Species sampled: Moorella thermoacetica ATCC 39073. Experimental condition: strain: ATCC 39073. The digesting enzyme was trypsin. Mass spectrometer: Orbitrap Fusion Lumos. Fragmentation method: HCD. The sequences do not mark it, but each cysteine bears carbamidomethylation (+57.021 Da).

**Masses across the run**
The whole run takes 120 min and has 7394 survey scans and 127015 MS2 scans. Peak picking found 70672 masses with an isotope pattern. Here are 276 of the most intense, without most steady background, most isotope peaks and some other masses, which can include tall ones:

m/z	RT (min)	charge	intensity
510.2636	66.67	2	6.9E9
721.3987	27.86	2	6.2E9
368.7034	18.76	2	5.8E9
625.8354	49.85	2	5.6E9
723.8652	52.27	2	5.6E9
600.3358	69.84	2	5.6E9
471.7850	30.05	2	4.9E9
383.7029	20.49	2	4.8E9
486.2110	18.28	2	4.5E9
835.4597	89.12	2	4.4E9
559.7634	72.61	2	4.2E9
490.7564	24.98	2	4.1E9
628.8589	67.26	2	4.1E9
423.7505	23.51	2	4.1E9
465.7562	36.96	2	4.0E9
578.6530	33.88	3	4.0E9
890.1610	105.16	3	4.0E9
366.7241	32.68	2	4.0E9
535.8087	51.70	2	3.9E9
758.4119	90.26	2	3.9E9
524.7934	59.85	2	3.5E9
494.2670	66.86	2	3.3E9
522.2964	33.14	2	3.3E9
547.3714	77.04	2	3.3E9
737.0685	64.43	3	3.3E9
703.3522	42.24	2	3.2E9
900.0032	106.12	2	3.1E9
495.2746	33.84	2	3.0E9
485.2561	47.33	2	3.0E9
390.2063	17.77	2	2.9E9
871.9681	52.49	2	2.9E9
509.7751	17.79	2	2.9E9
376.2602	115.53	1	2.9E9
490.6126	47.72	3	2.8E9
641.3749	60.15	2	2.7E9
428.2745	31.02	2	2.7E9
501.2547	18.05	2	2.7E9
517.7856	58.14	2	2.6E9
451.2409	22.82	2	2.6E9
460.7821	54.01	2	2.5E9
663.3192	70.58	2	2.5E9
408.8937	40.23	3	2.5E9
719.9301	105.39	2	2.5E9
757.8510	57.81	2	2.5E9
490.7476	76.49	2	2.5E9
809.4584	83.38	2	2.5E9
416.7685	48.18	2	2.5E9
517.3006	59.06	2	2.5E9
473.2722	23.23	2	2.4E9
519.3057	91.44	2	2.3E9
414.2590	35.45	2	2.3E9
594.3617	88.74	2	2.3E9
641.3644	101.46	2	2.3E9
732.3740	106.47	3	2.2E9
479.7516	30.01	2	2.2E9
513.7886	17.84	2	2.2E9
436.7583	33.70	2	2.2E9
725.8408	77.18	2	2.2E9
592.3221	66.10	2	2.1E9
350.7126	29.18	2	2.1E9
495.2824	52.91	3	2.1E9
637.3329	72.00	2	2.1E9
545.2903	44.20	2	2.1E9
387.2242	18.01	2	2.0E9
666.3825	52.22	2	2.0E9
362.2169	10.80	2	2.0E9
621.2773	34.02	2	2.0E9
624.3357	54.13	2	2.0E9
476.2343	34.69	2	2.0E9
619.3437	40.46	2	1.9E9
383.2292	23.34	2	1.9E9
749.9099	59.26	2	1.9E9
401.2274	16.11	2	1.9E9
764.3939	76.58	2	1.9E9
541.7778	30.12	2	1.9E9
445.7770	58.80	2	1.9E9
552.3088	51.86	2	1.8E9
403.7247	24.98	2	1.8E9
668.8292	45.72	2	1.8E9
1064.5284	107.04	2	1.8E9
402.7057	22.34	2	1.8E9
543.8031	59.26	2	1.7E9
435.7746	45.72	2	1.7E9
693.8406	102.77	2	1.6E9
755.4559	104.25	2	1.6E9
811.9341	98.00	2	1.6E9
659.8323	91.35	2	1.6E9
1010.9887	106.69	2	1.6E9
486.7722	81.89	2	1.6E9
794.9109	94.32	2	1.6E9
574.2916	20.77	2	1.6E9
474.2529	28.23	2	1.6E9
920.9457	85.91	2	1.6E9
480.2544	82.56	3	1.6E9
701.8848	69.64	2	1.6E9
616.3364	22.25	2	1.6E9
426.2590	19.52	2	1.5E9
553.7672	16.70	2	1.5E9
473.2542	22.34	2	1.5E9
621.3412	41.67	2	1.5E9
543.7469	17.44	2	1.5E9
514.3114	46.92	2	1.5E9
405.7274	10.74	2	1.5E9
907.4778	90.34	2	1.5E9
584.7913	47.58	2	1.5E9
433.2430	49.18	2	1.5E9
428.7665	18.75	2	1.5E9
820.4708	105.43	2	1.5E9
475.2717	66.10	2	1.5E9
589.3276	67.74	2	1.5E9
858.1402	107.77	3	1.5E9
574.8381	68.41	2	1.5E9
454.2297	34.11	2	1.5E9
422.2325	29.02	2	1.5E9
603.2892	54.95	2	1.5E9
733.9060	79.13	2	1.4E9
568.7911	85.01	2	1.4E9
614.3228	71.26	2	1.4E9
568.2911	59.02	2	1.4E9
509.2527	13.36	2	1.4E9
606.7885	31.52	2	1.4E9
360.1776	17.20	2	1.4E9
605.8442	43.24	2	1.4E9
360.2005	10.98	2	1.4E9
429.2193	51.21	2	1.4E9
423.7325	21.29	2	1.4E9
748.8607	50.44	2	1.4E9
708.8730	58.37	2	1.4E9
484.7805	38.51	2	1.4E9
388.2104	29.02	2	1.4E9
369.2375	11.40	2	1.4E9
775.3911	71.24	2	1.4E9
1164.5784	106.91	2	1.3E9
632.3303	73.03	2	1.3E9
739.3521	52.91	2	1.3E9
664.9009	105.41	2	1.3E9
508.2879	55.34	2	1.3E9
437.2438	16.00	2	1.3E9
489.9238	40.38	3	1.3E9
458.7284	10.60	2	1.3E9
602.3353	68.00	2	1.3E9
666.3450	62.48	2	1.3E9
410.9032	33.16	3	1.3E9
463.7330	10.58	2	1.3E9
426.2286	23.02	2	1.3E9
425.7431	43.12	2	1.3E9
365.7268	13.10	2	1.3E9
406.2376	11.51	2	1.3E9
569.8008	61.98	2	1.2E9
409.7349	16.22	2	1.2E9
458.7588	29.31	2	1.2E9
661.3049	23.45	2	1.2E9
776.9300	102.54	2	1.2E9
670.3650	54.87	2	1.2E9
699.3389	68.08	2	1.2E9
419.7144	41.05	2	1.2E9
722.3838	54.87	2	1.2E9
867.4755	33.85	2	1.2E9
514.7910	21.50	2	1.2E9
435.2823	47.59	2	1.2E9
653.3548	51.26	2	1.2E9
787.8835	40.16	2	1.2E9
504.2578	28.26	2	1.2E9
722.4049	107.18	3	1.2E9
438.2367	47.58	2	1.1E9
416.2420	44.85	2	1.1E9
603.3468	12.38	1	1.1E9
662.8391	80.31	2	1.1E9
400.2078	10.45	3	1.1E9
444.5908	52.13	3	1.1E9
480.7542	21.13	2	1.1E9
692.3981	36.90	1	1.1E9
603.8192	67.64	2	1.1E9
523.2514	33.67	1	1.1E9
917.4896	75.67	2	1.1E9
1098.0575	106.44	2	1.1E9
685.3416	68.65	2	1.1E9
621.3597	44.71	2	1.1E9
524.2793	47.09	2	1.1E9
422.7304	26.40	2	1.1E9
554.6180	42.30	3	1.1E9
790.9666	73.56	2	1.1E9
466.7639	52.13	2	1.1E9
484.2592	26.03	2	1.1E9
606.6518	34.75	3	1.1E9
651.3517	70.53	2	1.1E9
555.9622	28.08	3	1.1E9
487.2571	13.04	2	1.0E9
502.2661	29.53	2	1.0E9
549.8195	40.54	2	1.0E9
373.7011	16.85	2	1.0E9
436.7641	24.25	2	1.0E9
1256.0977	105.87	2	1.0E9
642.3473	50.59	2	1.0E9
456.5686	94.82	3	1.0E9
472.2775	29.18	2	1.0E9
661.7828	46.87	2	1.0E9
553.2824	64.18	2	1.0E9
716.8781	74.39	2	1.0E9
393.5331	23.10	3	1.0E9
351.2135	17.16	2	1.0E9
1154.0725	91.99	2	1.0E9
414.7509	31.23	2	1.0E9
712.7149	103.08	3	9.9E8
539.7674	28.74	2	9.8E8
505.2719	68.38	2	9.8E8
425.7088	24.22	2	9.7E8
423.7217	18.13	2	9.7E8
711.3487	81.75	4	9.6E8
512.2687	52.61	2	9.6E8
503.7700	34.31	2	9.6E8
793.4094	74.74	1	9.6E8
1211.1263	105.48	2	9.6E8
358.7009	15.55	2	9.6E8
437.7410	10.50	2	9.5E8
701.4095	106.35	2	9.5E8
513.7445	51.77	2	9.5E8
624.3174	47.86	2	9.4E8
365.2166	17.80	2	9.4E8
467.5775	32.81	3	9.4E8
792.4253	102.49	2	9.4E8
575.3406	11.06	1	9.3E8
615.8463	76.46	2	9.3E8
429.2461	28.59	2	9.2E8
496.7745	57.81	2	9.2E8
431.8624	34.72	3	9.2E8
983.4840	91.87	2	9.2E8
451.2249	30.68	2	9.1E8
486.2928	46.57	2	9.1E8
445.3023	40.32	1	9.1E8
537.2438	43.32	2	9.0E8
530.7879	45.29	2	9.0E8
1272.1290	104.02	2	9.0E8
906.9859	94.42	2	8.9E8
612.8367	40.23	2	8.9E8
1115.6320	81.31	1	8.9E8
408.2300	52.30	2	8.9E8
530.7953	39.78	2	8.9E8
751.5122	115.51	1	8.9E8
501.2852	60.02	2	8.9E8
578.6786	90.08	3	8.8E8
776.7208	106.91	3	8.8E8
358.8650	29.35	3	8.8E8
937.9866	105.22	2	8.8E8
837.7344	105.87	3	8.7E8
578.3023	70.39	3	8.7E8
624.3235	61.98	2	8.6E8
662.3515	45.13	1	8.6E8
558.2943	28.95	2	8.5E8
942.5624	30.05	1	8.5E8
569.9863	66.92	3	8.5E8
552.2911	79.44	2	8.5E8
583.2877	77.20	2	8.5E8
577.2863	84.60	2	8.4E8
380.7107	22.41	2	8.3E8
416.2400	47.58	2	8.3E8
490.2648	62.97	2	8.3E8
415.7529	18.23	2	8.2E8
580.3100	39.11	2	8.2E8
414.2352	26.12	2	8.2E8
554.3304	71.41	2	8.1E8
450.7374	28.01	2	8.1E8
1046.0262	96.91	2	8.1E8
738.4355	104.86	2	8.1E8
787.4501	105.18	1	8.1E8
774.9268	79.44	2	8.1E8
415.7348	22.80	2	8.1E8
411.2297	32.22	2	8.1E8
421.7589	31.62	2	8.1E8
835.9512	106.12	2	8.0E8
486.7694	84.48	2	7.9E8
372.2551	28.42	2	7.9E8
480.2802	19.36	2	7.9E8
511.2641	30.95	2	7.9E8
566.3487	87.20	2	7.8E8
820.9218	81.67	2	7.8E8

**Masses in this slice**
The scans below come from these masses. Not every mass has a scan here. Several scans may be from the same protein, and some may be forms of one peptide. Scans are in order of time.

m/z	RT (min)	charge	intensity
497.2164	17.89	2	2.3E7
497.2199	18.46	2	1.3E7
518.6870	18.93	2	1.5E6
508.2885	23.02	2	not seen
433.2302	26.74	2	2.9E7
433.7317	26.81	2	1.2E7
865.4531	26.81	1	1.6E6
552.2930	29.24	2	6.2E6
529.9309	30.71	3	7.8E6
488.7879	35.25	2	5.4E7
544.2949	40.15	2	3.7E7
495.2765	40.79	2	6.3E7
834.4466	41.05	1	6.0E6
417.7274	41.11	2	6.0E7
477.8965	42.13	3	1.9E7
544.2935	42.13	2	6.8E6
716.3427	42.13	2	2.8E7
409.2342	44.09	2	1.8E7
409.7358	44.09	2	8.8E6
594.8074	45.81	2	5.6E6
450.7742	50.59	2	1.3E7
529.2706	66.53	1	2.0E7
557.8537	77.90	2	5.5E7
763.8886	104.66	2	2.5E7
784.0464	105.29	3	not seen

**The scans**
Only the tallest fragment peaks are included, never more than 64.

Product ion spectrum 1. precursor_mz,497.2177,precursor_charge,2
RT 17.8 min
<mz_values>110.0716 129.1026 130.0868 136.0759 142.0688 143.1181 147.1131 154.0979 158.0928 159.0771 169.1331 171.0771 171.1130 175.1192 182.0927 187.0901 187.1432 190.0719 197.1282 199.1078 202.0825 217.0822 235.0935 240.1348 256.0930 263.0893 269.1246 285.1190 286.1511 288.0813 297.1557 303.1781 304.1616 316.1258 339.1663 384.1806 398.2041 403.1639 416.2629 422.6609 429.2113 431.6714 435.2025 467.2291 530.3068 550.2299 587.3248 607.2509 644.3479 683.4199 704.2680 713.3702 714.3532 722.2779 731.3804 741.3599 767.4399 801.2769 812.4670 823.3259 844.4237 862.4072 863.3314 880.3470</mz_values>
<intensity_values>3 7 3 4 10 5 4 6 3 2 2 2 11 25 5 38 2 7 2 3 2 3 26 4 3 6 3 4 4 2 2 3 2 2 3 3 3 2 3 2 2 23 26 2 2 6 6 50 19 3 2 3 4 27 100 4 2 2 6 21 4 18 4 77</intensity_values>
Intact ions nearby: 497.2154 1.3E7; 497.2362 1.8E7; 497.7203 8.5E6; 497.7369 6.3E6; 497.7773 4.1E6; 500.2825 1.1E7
ID: IGTDGDMER [high, 99%]
Peak assignments:
175.1192 y1
304.1616 y2
435.2025 y3
550.2299 y4
607.2509 y5
722.2779 y6
823.3259 y7
880.3470 y8
171.1130 b2
158.0928 y1-NH3
286.1511 y2-H2O
704.2680 y6-H2O
403.1639 y7-H2O^2
431.6714 y8-H2O^2
143.1181 a2
159.0771 internal-GT
217.0822 internal-TD
288.0813 internal-DGD

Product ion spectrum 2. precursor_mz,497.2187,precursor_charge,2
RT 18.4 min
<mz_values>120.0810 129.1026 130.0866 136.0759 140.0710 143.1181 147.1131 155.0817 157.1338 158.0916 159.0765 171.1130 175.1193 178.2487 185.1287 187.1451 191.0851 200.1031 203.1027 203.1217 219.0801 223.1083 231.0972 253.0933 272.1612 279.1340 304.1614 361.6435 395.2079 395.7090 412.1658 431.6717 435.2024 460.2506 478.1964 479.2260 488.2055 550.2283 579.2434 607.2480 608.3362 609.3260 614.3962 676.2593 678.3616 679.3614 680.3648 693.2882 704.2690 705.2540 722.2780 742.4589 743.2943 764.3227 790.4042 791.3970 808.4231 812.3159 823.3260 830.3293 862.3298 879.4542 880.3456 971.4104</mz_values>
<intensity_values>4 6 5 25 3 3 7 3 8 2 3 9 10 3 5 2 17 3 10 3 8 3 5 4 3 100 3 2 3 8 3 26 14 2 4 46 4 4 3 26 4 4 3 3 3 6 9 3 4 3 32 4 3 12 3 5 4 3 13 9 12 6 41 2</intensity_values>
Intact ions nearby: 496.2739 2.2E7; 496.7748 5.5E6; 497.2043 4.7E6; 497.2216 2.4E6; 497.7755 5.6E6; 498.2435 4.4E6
The same precursor as scan 1. Recurring here: that scan's y1, y2, y3, y4, y5, y6, y7 and y8.
ID: IGTDGDMER [high, 99%]
Peak assignments:
175.1193 y1
304.1614 y2
435.2024 y3
550.2283 y4
607.2480 y5
722.2780 y6
361.6435 y6^2
823.3260 y7
412.1658 y7^2
880.3456 y8
171.1130 b2
272.1612 b3
158.0916 y1-NH3
704.2690 y6-H2O
705.2540 y6-NH3
862.3298 y8-H2O
431.6717 y8-H2O^2
143.1181 a2

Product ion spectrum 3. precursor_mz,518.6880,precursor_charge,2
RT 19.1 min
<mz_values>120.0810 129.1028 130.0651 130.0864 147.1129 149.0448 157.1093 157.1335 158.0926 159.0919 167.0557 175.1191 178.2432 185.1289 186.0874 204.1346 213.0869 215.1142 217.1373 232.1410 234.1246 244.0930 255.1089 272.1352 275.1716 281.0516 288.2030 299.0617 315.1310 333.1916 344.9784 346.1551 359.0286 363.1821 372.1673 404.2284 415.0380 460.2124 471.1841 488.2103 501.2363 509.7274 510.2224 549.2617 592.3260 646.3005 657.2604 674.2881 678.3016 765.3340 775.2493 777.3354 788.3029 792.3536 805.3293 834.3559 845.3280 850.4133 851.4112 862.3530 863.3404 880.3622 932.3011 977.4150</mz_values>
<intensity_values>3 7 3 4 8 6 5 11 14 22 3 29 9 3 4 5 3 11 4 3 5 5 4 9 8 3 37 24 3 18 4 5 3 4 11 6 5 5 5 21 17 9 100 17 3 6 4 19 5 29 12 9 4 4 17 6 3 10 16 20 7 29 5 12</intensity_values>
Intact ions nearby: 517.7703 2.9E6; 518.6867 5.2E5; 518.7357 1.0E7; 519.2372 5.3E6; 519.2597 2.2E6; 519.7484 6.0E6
ID: not identified
Part of the spectrum fits: RDSEWMGR, charge 2, m/z 518.74; its peaks: y1 175.1191, y2 232.1410, b2 272.1352, y3 363.1821, b4 488.2103, y4 549.2617, b5 674.2881, y5 678.3016, y6 765.3340, b6 805.3293, b7 862.3530, y7 880.3622

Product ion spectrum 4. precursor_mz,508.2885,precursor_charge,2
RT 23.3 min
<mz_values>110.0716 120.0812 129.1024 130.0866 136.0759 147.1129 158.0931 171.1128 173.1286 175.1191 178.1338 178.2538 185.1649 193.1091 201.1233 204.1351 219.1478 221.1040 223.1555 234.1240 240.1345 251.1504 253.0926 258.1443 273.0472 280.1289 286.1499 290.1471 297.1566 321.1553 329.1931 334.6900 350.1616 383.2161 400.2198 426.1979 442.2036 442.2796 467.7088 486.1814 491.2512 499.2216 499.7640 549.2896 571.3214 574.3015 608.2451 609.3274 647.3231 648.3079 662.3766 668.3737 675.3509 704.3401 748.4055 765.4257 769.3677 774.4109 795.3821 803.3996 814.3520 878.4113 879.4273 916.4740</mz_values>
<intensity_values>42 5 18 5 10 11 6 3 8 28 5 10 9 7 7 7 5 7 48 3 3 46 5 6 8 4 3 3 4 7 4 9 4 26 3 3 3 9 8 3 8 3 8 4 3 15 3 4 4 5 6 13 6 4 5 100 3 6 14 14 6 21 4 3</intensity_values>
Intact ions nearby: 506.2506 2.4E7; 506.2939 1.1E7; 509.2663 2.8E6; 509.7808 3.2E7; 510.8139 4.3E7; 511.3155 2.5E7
ID: HLPPELPGR [high, 99%]
Peak assignments:
175.1191 y1
329.1931 y3
442.2796 y4
571.3214 y5
668.3737 y6
334.6900 y6^2
765.4257 y7
383.2161 y7^2
251.1504 b2
574.3015 b5
158.0931 y1-NH3
748.4055 y7-NH3
223.1555 a2
110.0716 immonium H

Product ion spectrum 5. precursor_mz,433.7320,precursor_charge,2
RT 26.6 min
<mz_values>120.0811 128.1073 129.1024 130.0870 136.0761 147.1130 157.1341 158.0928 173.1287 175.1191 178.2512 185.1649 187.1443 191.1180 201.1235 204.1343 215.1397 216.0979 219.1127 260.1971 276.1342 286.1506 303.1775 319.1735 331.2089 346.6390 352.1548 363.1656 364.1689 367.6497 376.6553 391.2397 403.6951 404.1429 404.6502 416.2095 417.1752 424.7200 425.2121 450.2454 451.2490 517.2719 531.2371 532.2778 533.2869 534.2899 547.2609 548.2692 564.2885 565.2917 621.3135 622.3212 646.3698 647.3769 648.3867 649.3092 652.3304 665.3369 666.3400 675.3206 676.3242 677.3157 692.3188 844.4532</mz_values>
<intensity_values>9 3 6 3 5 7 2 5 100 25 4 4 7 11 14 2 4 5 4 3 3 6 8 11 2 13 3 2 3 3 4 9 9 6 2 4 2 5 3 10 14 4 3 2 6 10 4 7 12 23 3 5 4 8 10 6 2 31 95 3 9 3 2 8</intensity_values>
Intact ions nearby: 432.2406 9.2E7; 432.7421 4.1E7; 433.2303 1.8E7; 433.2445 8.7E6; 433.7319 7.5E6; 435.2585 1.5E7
ID: SLTNFQR isolated at M+1 [high, 98%]
Peak assignments:
175.1191 y1
303.1775 y2
450.2454 y3
564.2885 y4
665.3369 y5
201.1235 b2
416.2095 b4
158.0928 y1-NH3
286.1506 y2-NH3
547.2609 y4-NH3
173.1287 a2
424.7200 precursor-NH3^2
363.1656 internal-TNF
120.0811 immonium F
548.2692 y4-NH3 iso1
565.2917 y4 iso1
666.3400 y5 iso1

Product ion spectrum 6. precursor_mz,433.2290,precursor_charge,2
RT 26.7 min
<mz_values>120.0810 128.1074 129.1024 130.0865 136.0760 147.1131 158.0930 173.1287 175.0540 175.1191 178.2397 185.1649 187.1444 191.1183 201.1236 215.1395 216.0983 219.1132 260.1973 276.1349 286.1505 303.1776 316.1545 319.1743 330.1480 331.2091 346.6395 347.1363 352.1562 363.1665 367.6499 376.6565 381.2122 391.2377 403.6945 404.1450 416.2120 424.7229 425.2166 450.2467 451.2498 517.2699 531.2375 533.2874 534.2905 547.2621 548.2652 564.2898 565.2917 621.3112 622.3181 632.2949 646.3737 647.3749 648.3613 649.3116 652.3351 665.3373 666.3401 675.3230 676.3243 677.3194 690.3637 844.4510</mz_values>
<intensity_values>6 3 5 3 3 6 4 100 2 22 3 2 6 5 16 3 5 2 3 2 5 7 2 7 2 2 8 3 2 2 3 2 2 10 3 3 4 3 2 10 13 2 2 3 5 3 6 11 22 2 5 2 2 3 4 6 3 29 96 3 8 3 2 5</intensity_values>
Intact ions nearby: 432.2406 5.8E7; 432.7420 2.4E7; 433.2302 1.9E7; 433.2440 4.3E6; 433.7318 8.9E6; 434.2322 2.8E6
ID: SLTNFQR [high, 99%]
Peak assignments:
175.1191 y1
303.1776 y2
450.2467 y3
564.2898 y4
665.3373 y5
201.1236 b2
416.2120 b4
158.0930 y1-NH3
286.1505 y2-NH3
547.2621 y4-NH3
173.1287 a2
187.1444 internal-LT-CO
215.1395 internal-LT
216.0983 internal-TN
276.1349 internal-FQ
363.1665 internal-TNF
120.0810 immonium F

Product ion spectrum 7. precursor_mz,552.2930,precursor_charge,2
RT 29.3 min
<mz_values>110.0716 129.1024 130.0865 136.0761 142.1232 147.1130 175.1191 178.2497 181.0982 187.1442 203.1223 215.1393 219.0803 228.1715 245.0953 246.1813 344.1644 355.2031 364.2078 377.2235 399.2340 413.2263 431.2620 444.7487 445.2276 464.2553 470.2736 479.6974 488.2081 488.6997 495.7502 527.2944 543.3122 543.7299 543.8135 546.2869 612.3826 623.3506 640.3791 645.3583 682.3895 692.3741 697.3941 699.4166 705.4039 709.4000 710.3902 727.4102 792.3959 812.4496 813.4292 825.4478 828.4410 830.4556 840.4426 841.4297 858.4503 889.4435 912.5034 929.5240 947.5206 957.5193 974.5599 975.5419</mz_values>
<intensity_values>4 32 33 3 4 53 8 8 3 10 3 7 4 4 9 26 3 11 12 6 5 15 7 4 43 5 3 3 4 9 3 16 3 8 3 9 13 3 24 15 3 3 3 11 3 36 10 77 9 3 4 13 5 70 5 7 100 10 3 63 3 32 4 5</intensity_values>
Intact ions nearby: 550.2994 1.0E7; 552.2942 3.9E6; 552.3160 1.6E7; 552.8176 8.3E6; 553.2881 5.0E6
ID: ITPM(ox)VDGGGLK [high, 99%]
Peak assignments:
147.1130 y1
431.2620 y5
546.2869 y6
645.3583 y7
792.3959 y8
889.4435 y9
445.2276 y9^2
495.7502 y10^2
215.1393 b2
129.1024 y1-H2O
130.0865 y1-NH3
825.4478 y9-CH4SO
413.2263 y9-CH4SO^2
187.1442 a2
344.1644 internal-PM(ox)V
Likely also present: RLEAGISMVK, charge 2, m/z 552.32; its peaks: y2 246.1813, y3 377.2235, b3 399.2340, y4 464.2553, b4 470.2736, b5 527.2944, b6 640.3791, b7 727.4102, b8 858.4503, y9 947.5206, b9 957.5193

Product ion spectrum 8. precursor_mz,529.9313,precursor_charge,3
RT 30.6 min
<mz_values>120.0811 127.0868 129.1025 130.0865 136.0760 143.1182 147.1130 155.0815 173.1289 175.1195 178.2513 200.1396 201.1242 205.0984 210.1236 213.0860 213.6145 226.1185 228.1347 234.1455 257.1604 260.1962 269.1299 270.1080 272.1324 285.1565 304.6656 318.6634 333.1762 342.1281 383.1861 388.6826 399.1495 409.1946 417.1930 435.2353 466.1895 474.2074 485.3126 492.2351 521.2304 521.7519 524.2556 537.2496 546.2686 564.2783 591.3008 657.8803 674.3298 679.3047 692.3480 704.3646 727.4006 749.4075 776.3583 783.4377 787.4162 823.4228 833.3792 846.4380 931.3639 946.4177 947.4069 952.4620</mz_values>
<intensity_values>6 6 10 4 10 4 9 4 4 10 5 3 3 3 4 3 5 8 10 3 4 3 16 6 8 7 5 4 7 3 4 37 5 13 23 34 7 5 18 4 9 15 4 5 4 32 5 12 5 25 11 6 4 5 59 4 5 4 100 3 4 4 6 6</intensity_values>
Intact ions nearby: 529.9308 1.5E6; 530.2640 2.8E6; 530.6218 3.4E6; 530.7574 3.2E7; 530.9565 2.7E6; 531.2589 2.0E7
ID: RDHQVETEFLGEK [fairly high, 90%]
Peak assignments:
147.1130 y1
333.1762 y3
823.4228 y7
952.4620 y8
272.1324 b2
409.1946 b3
205.0984 b3^2
537.2496 b4
269.1299 b4^2
318.6634 b5^2
383.1861 b6^2
129.1025 y1-H2O
130.0865 y1-NH3
704.3646 y6-H2O
524.2556 precursor-NH3^3
120.0811 immonium F
Likely also present: GGIGPDEPYR, charge 2, m/z 530.76; its peaks: y1 175.1195, b3 228.1347, b4 285.1565, y3 435.2353, y4 564.2783, y5 679.3047, y6 776.3583, y7 833.3792

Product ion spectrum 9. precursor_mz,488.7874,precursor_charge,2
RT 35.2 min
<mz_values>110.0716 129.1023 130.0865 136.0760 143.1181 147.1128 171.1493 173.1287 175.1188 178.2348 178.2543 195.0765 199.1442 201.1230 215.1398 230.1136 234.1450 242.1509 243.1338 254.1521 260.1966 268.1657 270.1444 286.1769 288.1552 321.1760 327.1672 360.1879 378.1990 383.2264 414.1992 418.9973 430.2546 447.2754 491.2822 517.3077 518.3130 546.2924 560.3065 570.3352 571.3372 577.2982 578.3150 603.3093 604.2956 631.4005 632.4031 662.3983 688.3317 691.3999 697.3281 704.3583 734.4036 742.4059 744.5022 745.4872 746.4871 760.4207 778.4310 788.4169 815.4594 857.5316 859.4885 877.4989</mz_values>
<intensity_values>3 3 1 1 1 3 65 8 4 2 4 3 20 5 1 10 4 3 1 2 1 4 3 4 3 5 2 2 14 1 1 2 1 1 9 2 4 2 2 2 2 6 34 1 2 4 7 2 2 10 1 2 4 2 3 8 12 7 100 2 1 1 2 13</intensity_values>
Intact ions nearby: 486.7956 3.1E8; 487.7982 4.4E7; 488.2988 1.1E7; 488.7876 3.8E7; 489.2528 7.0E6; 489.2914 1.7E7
ID: VVSISLGSSK [high, 99%]
Peak assignments:
147.1128 y1
234.1450 y2
321.1760 y3
378.1990 y4
491.2822 y5
578.3150 y6
691.3999 y7
778.4310 y8
877.4989 y9
199.1442 b2
286.1769 b3
129.1023 y1-H2O
130.0865 y1-NH3
360.1879 y4-H2O
560.3065 y6-H2O
760.4207 y8-H2O
859.4885 y9-H2O
268.1657 b3-H2O
171.1493 a2
173.1287 internal-SI-CO
201.1230 internal-SI
270.1444 internal-SIS-H2O
288.1552 internal-SIS

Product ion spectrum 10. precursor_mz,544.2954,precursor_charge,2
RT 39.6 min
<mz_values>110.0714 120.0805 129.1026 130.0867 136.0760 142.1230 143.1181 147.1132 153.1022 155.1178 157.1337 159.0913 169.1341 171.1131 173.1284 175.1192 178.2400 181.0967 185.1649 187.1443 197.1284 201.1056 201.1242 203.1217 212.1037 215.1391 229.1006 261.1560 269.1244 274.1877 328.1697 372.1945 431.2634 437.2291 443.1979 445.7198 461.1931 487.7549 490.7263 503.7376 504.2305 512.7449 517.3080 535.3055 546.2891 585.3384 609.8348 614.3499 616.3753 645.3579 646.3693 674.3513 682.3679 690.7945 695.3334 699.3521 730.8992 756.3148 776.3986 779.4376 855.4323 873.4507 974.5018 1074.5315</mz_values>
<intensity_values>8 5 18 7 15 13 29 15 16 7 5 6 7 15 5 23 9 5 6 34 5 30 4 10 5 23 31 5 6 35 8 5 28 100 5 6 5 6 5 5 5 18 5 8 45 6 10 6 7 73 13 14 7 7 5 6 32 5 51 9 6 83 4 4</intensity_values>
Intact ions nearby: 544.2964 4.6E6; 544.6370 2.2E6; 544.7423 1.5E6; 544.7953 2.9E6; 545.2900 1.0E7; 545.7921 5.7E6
Compared with scan 7, this peptide measures about 16.00 Da lighter. Recurring here: scan 7's b2, y1, y5, y6 and y7. Shifted by that mass, divided by the ion's charge: scan 7's y8 to 776.3986, y9 to 873.4507, y9^2 to 437.2291, y10^2 to 487.7549.
ID: ITPMVDGGGLK [high, 99%]
Peak assignments:
147.1132 y1
431.2634 y5
546.2891 y6
645.3579 y7
776.3986 y8
873.4507 y9
437.2291 y9^2
974.5018 y10
487.7549 y10^2
215.1391 b2
129.1026 y1-H2O
130.0867 y1-NH3
197.1284 b2-H2O
187.1443 a2
143.1181 internal-GL-CO
171.1131 internal-GL
201.1056 internal-PM-CO
229.1006 internal-PM
328.1697 internal-PMV
443.1979 internal-PMVD

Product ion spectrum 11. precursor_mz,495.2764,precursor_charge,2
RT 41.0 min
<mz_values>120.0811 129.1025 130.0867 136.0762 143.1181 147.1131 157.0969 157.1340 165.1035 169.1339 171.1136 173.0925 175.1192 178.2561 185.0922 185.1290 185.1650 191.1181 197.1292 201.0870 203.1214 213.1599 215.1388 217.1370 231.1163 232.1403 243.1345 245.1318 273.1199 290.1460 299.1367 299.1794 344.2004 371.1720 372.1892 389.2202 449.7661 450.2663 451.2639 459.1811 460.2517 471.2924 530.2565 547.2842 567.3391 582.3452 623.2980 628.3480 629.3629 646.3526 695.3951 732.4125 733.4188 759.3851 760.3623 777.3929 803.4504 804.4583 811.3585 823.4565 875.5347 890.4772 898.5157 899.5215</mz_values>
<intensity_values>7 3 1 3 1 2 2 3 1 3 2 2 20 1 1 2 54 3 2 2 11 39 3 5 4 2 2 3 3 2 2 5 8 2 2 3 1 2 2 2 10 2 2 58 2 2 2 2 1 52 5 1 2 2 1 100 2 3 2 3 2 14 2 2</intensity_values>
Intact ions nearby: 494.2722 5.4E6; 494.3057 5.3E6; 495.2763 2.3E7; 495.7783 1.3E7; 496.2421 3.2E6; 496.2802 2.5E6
ID: VLMVSAVDR [high, 99%]
Peak assignments:
175.1192 y1
290.1460 y2
460.2517 y4
547.2842 y5
646.3526 y6
777.3929 y7
890.4772 y8
213.1599 b2
344.2004 b3
273.1199 y2-NH3
372.1892 y3-NH3
530.2565 y5-NH3
628.3480 y6-H2O
759.3851 y7-H2O
760.3623 y7-NH3
185.1650 a2
143.1181 internal-AV-CO
171.1136 internal-AV
203.1214 internal-MV-CO
217.1370 internal-LM-CO
231.1163 internal-MV
245.1318 internal-LM

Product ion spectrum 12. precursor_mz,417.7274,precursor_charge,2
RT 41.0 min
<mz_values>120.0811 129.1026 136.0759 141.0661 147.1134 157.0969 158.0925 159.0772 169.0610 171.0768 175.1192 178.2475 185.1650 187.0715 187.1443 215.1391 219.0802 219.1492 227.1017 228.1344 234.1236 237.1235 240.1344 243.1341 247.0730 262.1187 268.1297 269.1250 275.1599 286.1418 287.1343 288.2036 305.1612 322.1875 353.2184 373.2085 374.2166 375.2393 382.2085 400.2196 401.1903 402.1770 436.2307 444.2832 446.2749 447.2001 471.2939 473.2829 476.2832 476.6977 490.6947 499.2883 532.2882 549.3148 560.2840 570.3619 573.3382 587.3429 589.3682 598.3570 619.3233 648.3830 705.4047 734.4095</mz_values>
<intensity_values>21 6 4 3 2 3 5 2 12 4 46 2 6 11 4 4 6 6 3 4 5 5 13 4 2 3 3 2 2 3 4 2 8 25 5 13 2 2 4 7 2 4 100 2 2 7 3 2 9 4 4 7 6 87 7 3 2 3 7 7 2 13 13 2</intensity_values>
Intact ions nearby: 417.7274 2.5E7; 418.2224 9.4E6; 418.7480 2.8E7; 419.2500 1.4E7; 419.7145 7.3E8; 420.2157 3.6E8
ID: EGVINFR [high, 99%]
Peak assignments:
175.1192 y1
322.1875 y2
436.2307 y3
549.3148 y4
275.1599 y4^2
648.3830 y5
705.4047 y6
187.0715 b2
286.1418 b3
158.0925 y1-NH3
305.1612 y2-NH3
532.2882 y4-NH3
169.0610 b2-H2O
268.1297 b3-H2O
159.0772 a2
129.1026 internal-GV-CO
157.0969 internal-GV
228.1344 internal-IN
234.1236 internal-NF-CO
262.1187 internal-NF
120.0811 immonium F

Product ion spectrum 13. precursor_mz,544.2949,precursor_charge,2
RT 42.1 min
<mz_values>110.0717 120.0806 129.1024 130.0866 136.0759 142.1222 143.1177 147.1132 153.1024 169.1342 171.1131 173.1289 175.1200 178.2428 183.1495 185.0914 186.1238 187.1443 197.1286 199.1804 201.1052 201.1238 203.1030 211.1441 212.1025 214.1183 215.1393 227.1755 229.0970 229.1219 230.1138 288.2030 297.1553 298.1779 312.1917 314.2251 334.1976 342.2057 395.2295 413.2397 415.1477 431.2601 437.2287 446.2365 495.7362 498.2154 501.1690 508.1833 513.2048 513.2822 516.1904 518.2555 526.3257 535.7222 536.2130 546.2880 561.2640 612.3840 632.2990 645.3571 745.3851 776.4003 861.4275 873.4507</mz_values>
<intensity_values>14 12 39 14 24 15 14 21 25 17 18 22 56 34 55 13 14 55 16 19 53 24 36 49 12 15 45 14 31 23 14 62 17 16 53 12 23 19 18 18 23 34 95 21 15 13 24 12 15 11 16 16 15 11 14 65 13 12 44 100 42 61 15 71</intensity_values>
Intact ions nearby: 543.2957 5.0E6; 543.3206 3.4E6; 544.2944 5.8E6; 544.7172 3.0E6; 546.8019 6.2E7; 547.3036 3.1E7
Same precursor as scan 10, but 3 min later. Recurring here: scan 10's b2, y1, y5, y6, y7, y8, y9 and y9^2.
ID: ITPMVDGGGLK [high, 99%]
Peak assignments:
147.1132 y1
431.2601 y5
546.2880 y6
645.3571 y7
776.4003 y8
873.4507 y9
437.2287 y9^2
215.1393 b2
312.1917 b3
129.1024 y1-H2O
130.0866 y1-NH3
197.1286 b2-H2O
187.1443 a2

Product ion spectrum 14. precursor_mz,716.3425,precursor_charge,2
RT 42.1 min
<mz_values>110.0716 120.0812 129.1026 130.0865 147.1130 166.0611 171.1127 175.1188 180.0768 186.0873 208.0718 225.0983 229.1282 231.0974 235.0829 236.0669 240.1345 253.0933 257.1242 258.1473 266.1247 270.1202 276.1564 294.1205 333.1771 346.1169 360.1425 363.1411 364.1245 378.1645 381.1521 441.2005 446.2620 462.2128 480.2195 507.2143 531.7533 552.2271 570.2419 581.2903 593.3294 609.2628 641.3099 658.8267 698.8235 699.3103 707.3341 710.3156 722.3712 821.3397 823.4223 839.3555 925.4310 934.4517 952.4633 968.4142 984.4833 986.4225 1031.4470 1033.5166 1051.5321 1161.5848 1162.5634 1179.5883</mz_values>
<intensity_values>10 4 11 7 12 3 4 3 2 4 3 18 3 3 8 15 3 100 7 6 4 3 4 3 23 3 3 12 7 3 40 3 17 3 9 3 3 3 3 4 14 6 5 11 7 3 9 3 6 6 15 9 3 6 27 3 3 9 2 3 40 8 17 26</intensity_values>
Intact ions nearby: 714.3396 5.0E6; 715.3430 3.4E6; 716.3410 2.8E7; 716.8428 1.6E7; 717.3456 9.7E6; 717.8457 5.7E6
Against scan 8, the neutral mass is about 156.10 Da lighter. Recurring here: that scan's y1, y3, y7 and y8. Shifted by that mass: scan 8's b3 to 253.0933 (b2 here), b4 to 381.1521 (b3 here).
ID: DHQVETEFLGEK [high, 99%]
Peak assignments:
147.1130 y1
276.1564 y2
333.1771 y3
446.2620 y4
593.3294 y5
722.3712 y6
823.4223 y7
952.4633 y8
1051.5321 y9
1179.5883 y10
658.8267 y11^2
253.0933 b2
381.1521 b3
480.2195 b4
609.2628 b5
710.3156 b6
839.3555 b7
986.4225 b8
129.1026 y1-H2O
130.0865 y1-NH3
258.1473 y2-H2O
934.4517 y8-H2O
1033.5166 y9-H2O
1161.5848 y10-H2O
1162.5634 y10-NH3
581.2903 y10-H2O^2
235.0829 b2-H2O
363.1411 b3-H2O
364.1245 b3-NH3
462.2128 b4-H2O
821.3397 b7-H2O
968.4142 b8-H2O
225.0983 a2
707.3341 precursor-H2O^2
171.1127 internal-LG
231.0974 internal-ET
266.1247 internal-HQ
360.1425 internal-ETE
378.1645 internal-TEF
110.0716 immonium H
120.0812 immonium F

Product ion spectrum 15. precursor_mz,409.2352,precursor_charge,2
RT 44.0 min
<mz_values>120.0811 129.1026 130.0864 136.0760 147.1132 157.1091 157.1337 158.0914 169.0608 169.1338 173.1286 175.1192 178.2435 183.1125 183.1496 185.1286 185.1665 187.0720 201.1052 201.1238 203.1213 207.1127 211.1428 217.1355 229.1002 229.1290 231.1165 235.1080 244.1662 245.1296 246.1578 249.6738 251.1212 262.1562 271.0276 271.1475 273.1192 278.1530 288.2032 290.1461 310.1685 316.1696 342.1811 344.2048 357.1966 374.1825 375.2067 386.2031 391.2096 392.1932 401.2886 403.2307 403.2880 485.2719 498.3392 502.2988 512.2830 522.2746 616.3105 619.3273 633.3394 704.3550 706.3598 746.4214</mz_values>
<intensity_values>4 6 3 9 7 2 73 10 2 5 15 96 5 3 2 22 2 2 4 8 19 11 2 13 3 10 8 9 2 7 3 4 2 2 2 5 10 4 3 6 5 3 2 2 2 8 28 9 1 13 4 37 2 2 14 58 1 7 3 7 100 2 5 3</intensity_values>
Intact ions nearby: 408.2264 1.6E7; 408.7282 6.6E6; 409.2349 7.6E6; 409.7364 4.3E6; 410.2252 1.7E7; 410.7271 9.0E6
ID: ALMVLDR [high, 99%]
Peak assignments:
175.1192 y1
290.1461 y2
403.2307 y3
502.2988 y4
633.3394 y5
746.4214 y6
185.1286 b2
316.1696 b3
157.1091 y1-H2O
158.0914 y1-NH3
273.1192 y2-NH3
386.2031 y3-NH3
485.2719 y4-NH3
616.3105 y5-NH3
157.1337 a2
203.1213 internal-MV-CO
217.1355 internal-LM-CO
231.1165 internal-MV
245.1296 internal-LM
Likely also present: ISPFPMK, charge 2, m/z 410.23; its peaks: y1 147.1132, b2 201.1238, y2 278.1530, y3 375.2067, y4 522.2746, y5 619.3273, y6 706.3598

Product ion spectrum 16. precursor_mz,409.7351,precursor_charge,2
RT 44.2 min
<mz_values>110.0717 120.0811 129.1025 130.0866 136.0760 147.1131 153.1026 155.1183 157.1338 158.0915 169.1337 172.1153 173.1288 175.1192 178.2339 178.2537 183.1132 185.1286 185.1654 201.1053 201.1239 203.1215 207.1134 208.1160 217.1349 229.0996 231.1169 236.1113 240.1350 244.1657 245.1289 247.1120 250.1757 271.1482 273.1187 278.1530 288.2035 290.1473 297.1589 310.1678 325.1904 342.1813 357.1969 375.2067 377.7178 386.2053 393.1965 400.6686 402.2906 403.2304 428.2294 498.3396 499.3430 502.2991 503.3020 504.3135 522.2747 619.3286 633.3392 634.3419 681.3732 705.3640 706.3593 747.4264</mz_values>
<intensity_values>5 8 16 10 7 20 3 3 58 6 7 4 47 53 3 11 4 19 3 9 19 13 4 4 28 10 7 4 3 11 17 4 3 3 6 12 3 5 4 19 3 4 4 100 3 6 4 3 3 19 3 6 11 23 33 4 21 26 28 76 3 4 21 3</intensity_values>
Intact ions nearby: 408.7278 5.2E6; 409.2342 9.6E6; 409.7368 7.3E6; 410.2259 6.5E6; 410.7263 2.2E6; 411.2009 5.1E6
ID: ALMVLDR isolated at M+1 [high, 99%]
Peak assignments:
175.1192 y1
290.1473 y2
403.2304 y3
502.2991 y4
633.3392 y5
185.1286 b2
158.0915 y1-NH3
273.1187 y2-NH3
386.2053 y3-NH3
157.1338 a2
503.3020 y4 iso1
634.3419 y5 iso1

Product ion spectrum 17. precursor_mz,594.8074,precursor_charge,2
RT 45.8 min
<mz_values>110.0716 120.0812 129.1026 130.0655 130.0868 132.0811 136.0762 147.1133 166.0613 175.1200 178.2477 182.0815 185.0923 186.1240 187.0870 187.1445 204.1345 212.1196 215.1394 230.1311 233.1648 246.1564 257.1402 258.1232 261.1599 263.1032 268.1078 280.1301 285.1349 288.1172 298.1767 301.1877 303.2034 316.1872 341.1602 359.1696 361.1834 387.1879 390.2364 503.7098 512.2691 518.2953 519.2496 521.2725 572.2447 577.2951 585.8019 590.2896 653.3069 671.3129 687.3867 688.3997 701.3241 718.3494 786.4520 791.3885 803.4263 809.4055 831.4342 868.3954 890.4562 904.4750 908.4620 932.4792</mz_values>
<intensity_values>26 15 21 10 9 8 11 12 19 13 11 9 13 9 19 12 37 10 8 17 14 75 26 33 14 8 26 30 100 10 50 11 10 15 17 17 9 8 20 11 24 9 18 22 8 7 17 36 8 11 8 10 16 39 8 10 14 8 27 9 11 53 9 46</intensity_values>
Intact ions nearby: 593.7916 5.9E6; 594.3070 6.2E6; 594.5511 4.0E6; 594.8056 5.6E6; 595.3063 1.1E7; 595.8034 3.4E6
ID: no confident match

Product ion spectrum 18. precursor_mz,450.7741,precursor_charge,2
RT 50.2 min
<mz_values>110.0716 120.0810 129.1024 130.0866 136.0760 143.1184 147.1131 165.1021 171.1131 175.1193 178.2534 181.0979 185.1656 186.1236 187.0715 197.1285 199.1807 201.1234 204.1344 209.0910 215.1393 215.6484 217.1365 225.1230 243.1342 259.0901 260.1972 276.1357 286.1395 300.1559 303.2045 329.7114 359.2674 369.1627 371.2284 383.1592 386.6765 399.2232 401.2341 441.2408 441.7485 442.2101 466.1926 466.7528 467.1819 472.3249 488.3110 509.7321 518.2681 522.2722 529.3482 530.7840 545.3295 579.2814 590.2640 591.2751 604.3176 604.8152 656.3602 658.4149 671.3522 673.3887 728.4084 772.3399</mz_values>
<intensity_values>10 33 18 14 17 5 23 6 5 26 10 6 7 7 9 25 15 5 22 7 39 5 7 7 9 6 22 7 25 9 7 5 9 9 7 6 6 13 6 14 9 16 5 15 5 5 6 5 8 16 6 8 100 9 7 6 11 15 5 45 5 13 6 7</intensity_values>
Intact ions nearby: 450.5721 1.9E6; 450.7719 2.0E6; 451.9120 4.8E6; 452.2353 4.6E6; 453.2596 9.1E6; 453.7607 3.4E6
ID: ELIGEVIK [high, 99%]
Peak assignments:
147.1131 y1
260.1972 y2
359.2674 y3
488.3110 y4
545.3295 y5
658.4149 y6
329.7114 y6^2
243.1342 b2
129.1024 y1-H2O
130.0866 y1-NH3
225.1230 b2-H2O
215.1393 a2
286.1395 internal-GEV
300.1559 internal-IGE
399.2232 internal-IGEV

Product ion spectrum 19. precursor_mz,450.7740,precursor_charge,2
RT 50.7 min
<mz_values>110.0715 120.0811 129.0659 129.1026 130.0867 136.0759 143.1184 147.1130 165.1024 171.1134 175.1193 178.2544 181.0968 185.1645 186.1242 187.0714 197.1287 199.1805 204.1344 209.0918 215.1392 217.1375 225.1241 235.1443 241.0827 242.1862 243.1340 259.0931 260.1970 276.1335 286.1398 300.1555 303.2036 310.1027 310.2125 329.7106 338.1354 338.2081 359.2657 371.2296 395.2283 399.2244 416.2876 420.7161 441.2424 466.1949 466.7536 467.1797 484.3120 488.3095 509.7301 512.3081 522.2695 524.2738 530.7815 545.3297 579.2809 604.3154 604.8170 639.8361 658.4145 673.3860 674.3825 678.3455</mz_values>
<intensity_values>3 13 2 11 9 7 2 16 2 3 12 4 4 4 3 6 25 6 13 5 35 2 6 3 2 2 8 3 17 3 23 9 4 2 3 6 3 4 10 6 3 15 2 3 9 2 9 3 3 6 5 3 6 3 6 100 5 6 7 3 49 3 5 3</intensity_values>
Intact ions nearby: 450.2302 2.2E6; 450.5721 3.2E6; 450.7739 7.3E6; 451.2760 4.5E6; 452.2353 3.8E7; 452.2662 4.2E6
The same precursor as scan 18 and at about the same time. Recurring here: scan 18's b2, y1, y2, y3, y4, y5, y6 and y6^2.
ID: ELIGEVIK [high, 99%]
Peak assignments:
147.1130 y1
260.1970 y2
359.2657 y3
488.3095 y4
545.3297 y5
658.4145 y6
329.7106 y6^2
243.1340 b2
129.1026 y1-H2O
130.0867 y1-NH3
242.1862 y2-H2O
225.1241 b2-H2O
338.2081 b3-H2O
395.2283 b4-H2O
524.2738 b5-H2O
215.1392 a2
143.1184 internal-IG-CO
171.1134 internal-IG
187.0714 internal-GE
286.1398 internal-GEV
300.1555 internal-IGE
399.2244 internal-IGEV

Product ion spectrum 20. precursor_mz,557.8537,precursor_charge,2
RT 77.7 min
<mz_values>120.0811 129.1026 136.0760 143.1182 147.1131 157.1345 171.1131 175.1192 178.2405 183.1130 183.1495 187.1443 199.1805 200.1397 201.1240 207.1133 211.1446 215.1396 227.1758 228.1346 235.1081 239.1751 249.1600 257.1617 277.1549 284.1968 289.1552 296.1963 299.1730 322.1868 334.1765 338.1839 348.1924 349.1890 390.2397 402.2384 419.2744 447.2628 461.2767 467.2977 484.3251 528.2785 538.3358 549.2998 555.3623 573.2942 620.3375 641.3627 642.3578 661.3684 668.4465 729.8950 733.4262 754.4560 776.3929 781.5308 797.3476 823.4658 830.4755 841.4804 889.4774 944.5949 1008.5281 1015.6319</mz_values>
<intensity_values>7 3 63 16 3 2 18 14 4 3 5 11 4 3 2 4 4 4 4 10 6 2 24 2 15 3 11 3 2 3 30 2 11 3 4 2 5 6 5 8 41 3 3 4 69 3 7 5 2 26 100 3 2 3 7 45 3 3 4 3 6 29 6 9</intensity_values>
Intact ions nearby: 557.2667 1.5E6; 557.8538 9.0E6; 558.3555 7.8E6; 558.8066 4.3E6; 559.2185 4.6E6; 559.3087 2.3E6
ID: VAYLLAPIVR [high, 99%]
Peak assignments:
175.1192 y1
484.3251 y4
555.3623 y5
668.4465 y6
781.5308 y7
944.5949 y8
1015.6319 y9
171.1131 b2
334.1765 b3
447.2628 b4
257.1617 y2-NH3
467.2977 y4-NH3
538.3358 y5-NH3
143.1182 a2
183.1495 internal-PI-CO
199.1805 internal-LL-CO
207.1133 internal-AY-CO
211.1446 internal-PI
227.1758 internal-LL
235.1081 internal-AY
249.1600 internal-YL-CO
277.1549 internal-YL
348.1924 internal-AYL
390.2397 internal-YLL
461.2767 internal-AYLL
136.0760 immonium Y

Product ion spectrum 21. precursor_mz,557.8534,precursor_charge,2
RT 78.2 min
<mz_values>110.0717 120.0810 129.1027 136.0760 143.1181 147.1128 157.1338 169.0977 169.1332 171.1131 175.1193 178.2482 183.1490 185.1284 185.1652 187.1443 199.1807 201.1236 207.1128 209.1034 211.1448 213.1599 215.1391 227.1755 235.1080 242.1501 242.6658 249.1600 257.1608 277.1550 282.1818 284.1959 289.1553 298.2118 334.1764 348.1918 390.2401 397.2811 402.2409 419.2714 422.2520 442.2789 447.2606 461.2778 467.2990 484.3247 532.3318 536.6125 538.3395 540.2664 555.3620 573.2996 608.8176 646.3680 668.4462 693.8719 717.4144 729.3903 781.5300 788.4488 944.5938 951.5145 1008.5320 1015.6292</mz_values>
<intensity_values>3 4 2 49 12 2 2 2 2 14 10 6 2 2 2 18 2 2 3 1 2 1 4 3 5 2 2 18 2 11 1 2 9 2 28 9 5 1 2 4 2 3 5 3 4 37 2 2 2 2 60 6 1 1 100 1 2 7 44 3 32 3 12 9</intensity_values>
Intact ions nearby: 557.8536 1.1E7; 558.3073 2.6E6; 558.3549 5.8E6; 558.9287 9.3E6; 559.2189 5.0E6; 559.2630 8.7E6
Same precursor as scan 20. The peaks in common include that scan's b4, y1, y4, y5, y6, y7, y8 and y9.
ID: VAYLLAPIVR [high, 99%]
Peak assignments:
175.1193 y1
484.3247 y4
555.3620 y5
668.4462 y6
781.5300 y7
944.5938 y8
1015.6292 y9
171.1131 b2
334.1764 b3
447.2606 b4
257.1608 y2-NH3
467.2990 y4-NH3
538.3395 y5-NH3
143.1181 a2
157.1338 internal-LA-CO
169.0977 internal-AP
183.1490 internal-PI-CO
185.1284 internal-LA
185.1652 internal-IV-CO
199.1807 internal-LL-CO
207.1128 internal-AY-CO
211.1448 internal-PI
213.1599 internal-IV
227.1755 internal-LL
235.1080 internal-AY
249.1600 internal-YL-CO
277.1550 internal-YL
282.1818 internal-LAP
298.2118 internal-LLA
348.1918 internal-AYL
390.2401 internal-YLL
461.2778 internal-AYLL
136.0760 immonium Y
Likely also present: TLAGIAHGYAANLIMR, charge 3, m/z 557.97; its peaks: b2 215.1391, y4 532.3318, y5 646.3680, y7 788.4488, y8 951.5145, y9 1008.5320

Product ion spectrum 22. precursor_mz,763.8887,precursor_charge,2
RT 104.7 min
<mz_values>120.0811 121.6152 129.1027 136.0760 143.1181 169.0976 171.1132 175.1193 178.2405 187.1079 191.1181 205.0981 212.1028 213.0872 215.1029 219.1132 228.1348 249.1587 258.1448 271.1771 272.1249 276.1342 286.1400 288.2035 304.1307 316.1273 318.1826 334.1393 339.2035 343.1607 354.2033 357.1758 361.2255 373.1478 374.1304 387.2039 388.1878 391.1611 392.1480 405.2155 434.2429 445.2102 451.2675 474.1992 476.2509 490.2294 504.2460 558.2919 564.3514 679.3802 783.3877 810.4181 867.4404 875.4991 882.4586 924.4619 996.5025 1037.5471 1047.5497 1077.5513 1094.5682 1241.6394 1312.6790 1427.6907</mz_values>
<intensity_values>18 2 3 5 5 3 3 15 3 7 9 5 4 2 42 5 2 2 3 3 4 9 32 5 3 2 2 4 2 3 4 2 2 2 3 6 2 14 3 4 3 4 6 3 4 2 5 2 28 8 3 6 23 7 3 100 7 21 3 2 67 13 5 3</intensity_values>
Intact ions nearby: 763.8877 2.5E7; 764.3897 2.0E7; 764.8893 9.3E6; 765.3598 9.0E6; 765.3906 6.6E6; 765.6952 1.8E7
ID: VDAFGLGGMDLYIR [high, 99%]
Peak assignments:
175.1193 y1
288.2035 y2
451.2675 y3
564.3514 y4
679.3802 y5
810.4181 y6
867.4404 y7
924.4619 y8
1037.5471 y9
1094.5682 y10
1241.6394 y11
1312.6790 y12
1427.6907 y13
215.1029 b2
286.1400 b3
490.2294 b5
271.1771 y2-NH3
434.2429 y3-NH3
1077.5513 y10-NH3
187.1079 a2
258.1448 a3
143.1181 internal-GL-CO
171.1132 internal-GL
191.1181 internal-AF-CO
205.0981 internal-FG
219.1132 internal-AF
228.1348 internal-GLG
276.1342 internal-AFG
318.1826 internal-FGL
334.1393 internal-DAF
391.1611 internal-DAFG
120.0811 immonium F
136.0760 immonium Y

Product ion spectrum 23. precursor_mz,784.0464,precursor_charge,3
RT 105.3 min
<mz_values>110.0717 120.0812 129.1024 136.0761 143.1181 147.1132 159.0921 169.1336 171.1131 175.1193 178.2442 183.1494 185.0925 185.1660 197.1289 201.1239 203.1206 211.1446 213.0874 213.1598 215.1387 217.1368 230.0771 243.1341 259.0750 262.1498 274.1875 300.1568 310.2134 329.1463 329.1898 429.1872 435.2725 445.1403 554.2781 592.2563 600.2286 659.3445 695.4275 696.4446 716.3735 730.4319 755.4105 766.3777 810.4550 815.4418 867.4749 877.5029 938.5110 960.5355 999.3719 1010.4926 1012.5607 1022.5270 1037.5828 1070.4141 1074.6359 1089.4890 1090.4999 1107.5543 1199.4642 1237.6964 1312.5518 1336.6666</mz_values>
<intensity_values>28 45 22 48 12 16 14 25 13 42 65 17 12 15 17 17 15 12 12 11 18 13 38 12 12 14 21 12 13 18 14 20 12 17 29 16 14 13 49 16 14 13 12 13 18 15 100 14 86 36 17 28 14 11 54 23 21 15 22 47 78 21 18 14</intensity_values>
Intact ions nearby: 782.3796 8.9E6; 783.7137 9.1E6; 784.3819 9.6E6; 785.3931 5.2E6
ID: YQHYYEDAEIVAGDFLFIR isolated at M+1 [high, 99%]
Peak assignments:
175.1193 y1
435.2725 y3
695.4275 y5
810.4550 y6
867.4749 y7
938.5110 y8
1037.5828 y9
429.1872 b3
592.2563 b4
999.3719 b7
1070.4141 b8
1199.4642 b9
600.2286 b9^2
1312.5518 b10
143.1181 internal-VA-CO
171.1131 internal-VA
185.1660 internal-IV-CO
213.1598 internal-IV
215.1387 internal-EI-CO
243.1341 internal-EI
110.0717 immonium H
120.0812 immonium F
136.0761 immonium Y

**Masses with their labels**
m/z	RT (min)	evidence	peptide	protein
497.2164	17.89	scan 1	IGTDGDMER	Quinate 5-dehydrogenase (Q2RM52)
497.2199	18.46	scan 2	IGTDGDMER	Quinate 5-dehydrogenase (Q2RM52)
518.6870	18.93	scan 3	unassigned	-
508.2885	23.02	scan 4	HLPPELPGR	Quinate 5-dehydrogenase (Q2RM52)
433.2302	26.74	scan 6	SLTNFQR	Quinate 5-dehydrogenase (Q2RM52)
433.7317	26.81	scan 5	SLTNFQR isolated at M+1	Quinate 5-dehydrogenase (Q2RM52)
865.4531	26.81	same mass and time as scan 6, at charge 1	SLTNFQR	Quinate 5-dehydrogenase (Q2RM52)
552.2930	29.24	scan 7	ITPM(ox)VDGGGLK	Quinate 5-dehydrogenase (Q2RM52)
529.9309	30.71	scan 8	RDHQVETEFLGEK	Quinate 5-dehydrogenase (Q2RM52)
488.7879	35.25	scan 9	VVSISLGSSK	Quinate 5-dehydrogenase (Q2RM52)
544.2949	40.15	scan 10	ITPMVDGGGLK	Quinate 5-dehydrogenase (Q2RM52)
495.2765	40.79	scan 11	VLMVSAVDR	Quinate 5-dehydrogenase (Q2RM52)
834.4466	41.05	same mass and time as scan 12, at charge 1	EGVINFR	Quinate 5-dehydrogenase (Q2RM52)
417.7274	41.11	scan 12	EGVINFR	Quinate 5-dehydrogenase (Q2RM52)
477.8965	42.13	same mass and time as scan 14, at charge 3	DHQVETEFLGEK	Quinate 5-dehydrogenase (Q2RM52)
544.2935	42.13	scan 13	ITPMVDGGGLK	Quinate 5-dehydrogenase (Q2RM52)
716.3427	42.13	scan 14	DHQVETEFLGEK	Quinate 5-dehydrogenase (Q2RM52)
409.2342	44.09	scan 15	ALMVLDR	Predicted sulfurylase small subunit, molybdopterin cytosine dinucleotide biosynthesis (Q2RGY8)
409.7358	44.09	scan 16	ALMVLDR isolated at M+1	Predicted sulfurylase small subunit, molybdopterin cytosine dinucleotide biosynthesis (Q2RGY8)
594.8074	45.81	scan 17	unassigned	-
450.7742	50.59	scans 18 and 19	ELIGEVIK	Predicted sulfurylase small subunit, molybdopterin cytosine dinucleotide biosynthesis (Q2RGY8)
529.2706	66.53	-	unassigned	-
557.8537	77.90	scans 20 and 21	VAYLLAPIVR	Quinate 5-dehydrogenase (Q2RM52)
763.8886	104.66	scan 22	VDAFGLGGMDLYIR	Quinate 5-dehydrogenase (Q2RM52)
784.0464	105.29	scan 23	YQHYYEDAEIVAGDFLFIR isolated at M+1	Quinate 5-dehydrogenase (Q2RM52)

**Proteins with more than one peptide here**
- Scans 1, 2, 4, 5, 6, 7, 8, 9, 10, 11, 12, 13, 14, 20, 21, 22 and 23: 12 peptides of Quinate 5-dehydrogenase (Moth_0149, Q2RM52). These scans cover residues 4-26, 32-40, 52-65, 85-95, 109-115, 119-127, 158-174, 195-213 and 215-223 of its 300 residues.
- Scans 15, 16, 18 and 19: 2 peptides of Predicted sulfurylase small subunit, molybdopterin cytosine dinucleotide biosynthesis (Moth_2005, Q2RGY8). These scans cover residues 4-11 and 64-70 of its 109 residues.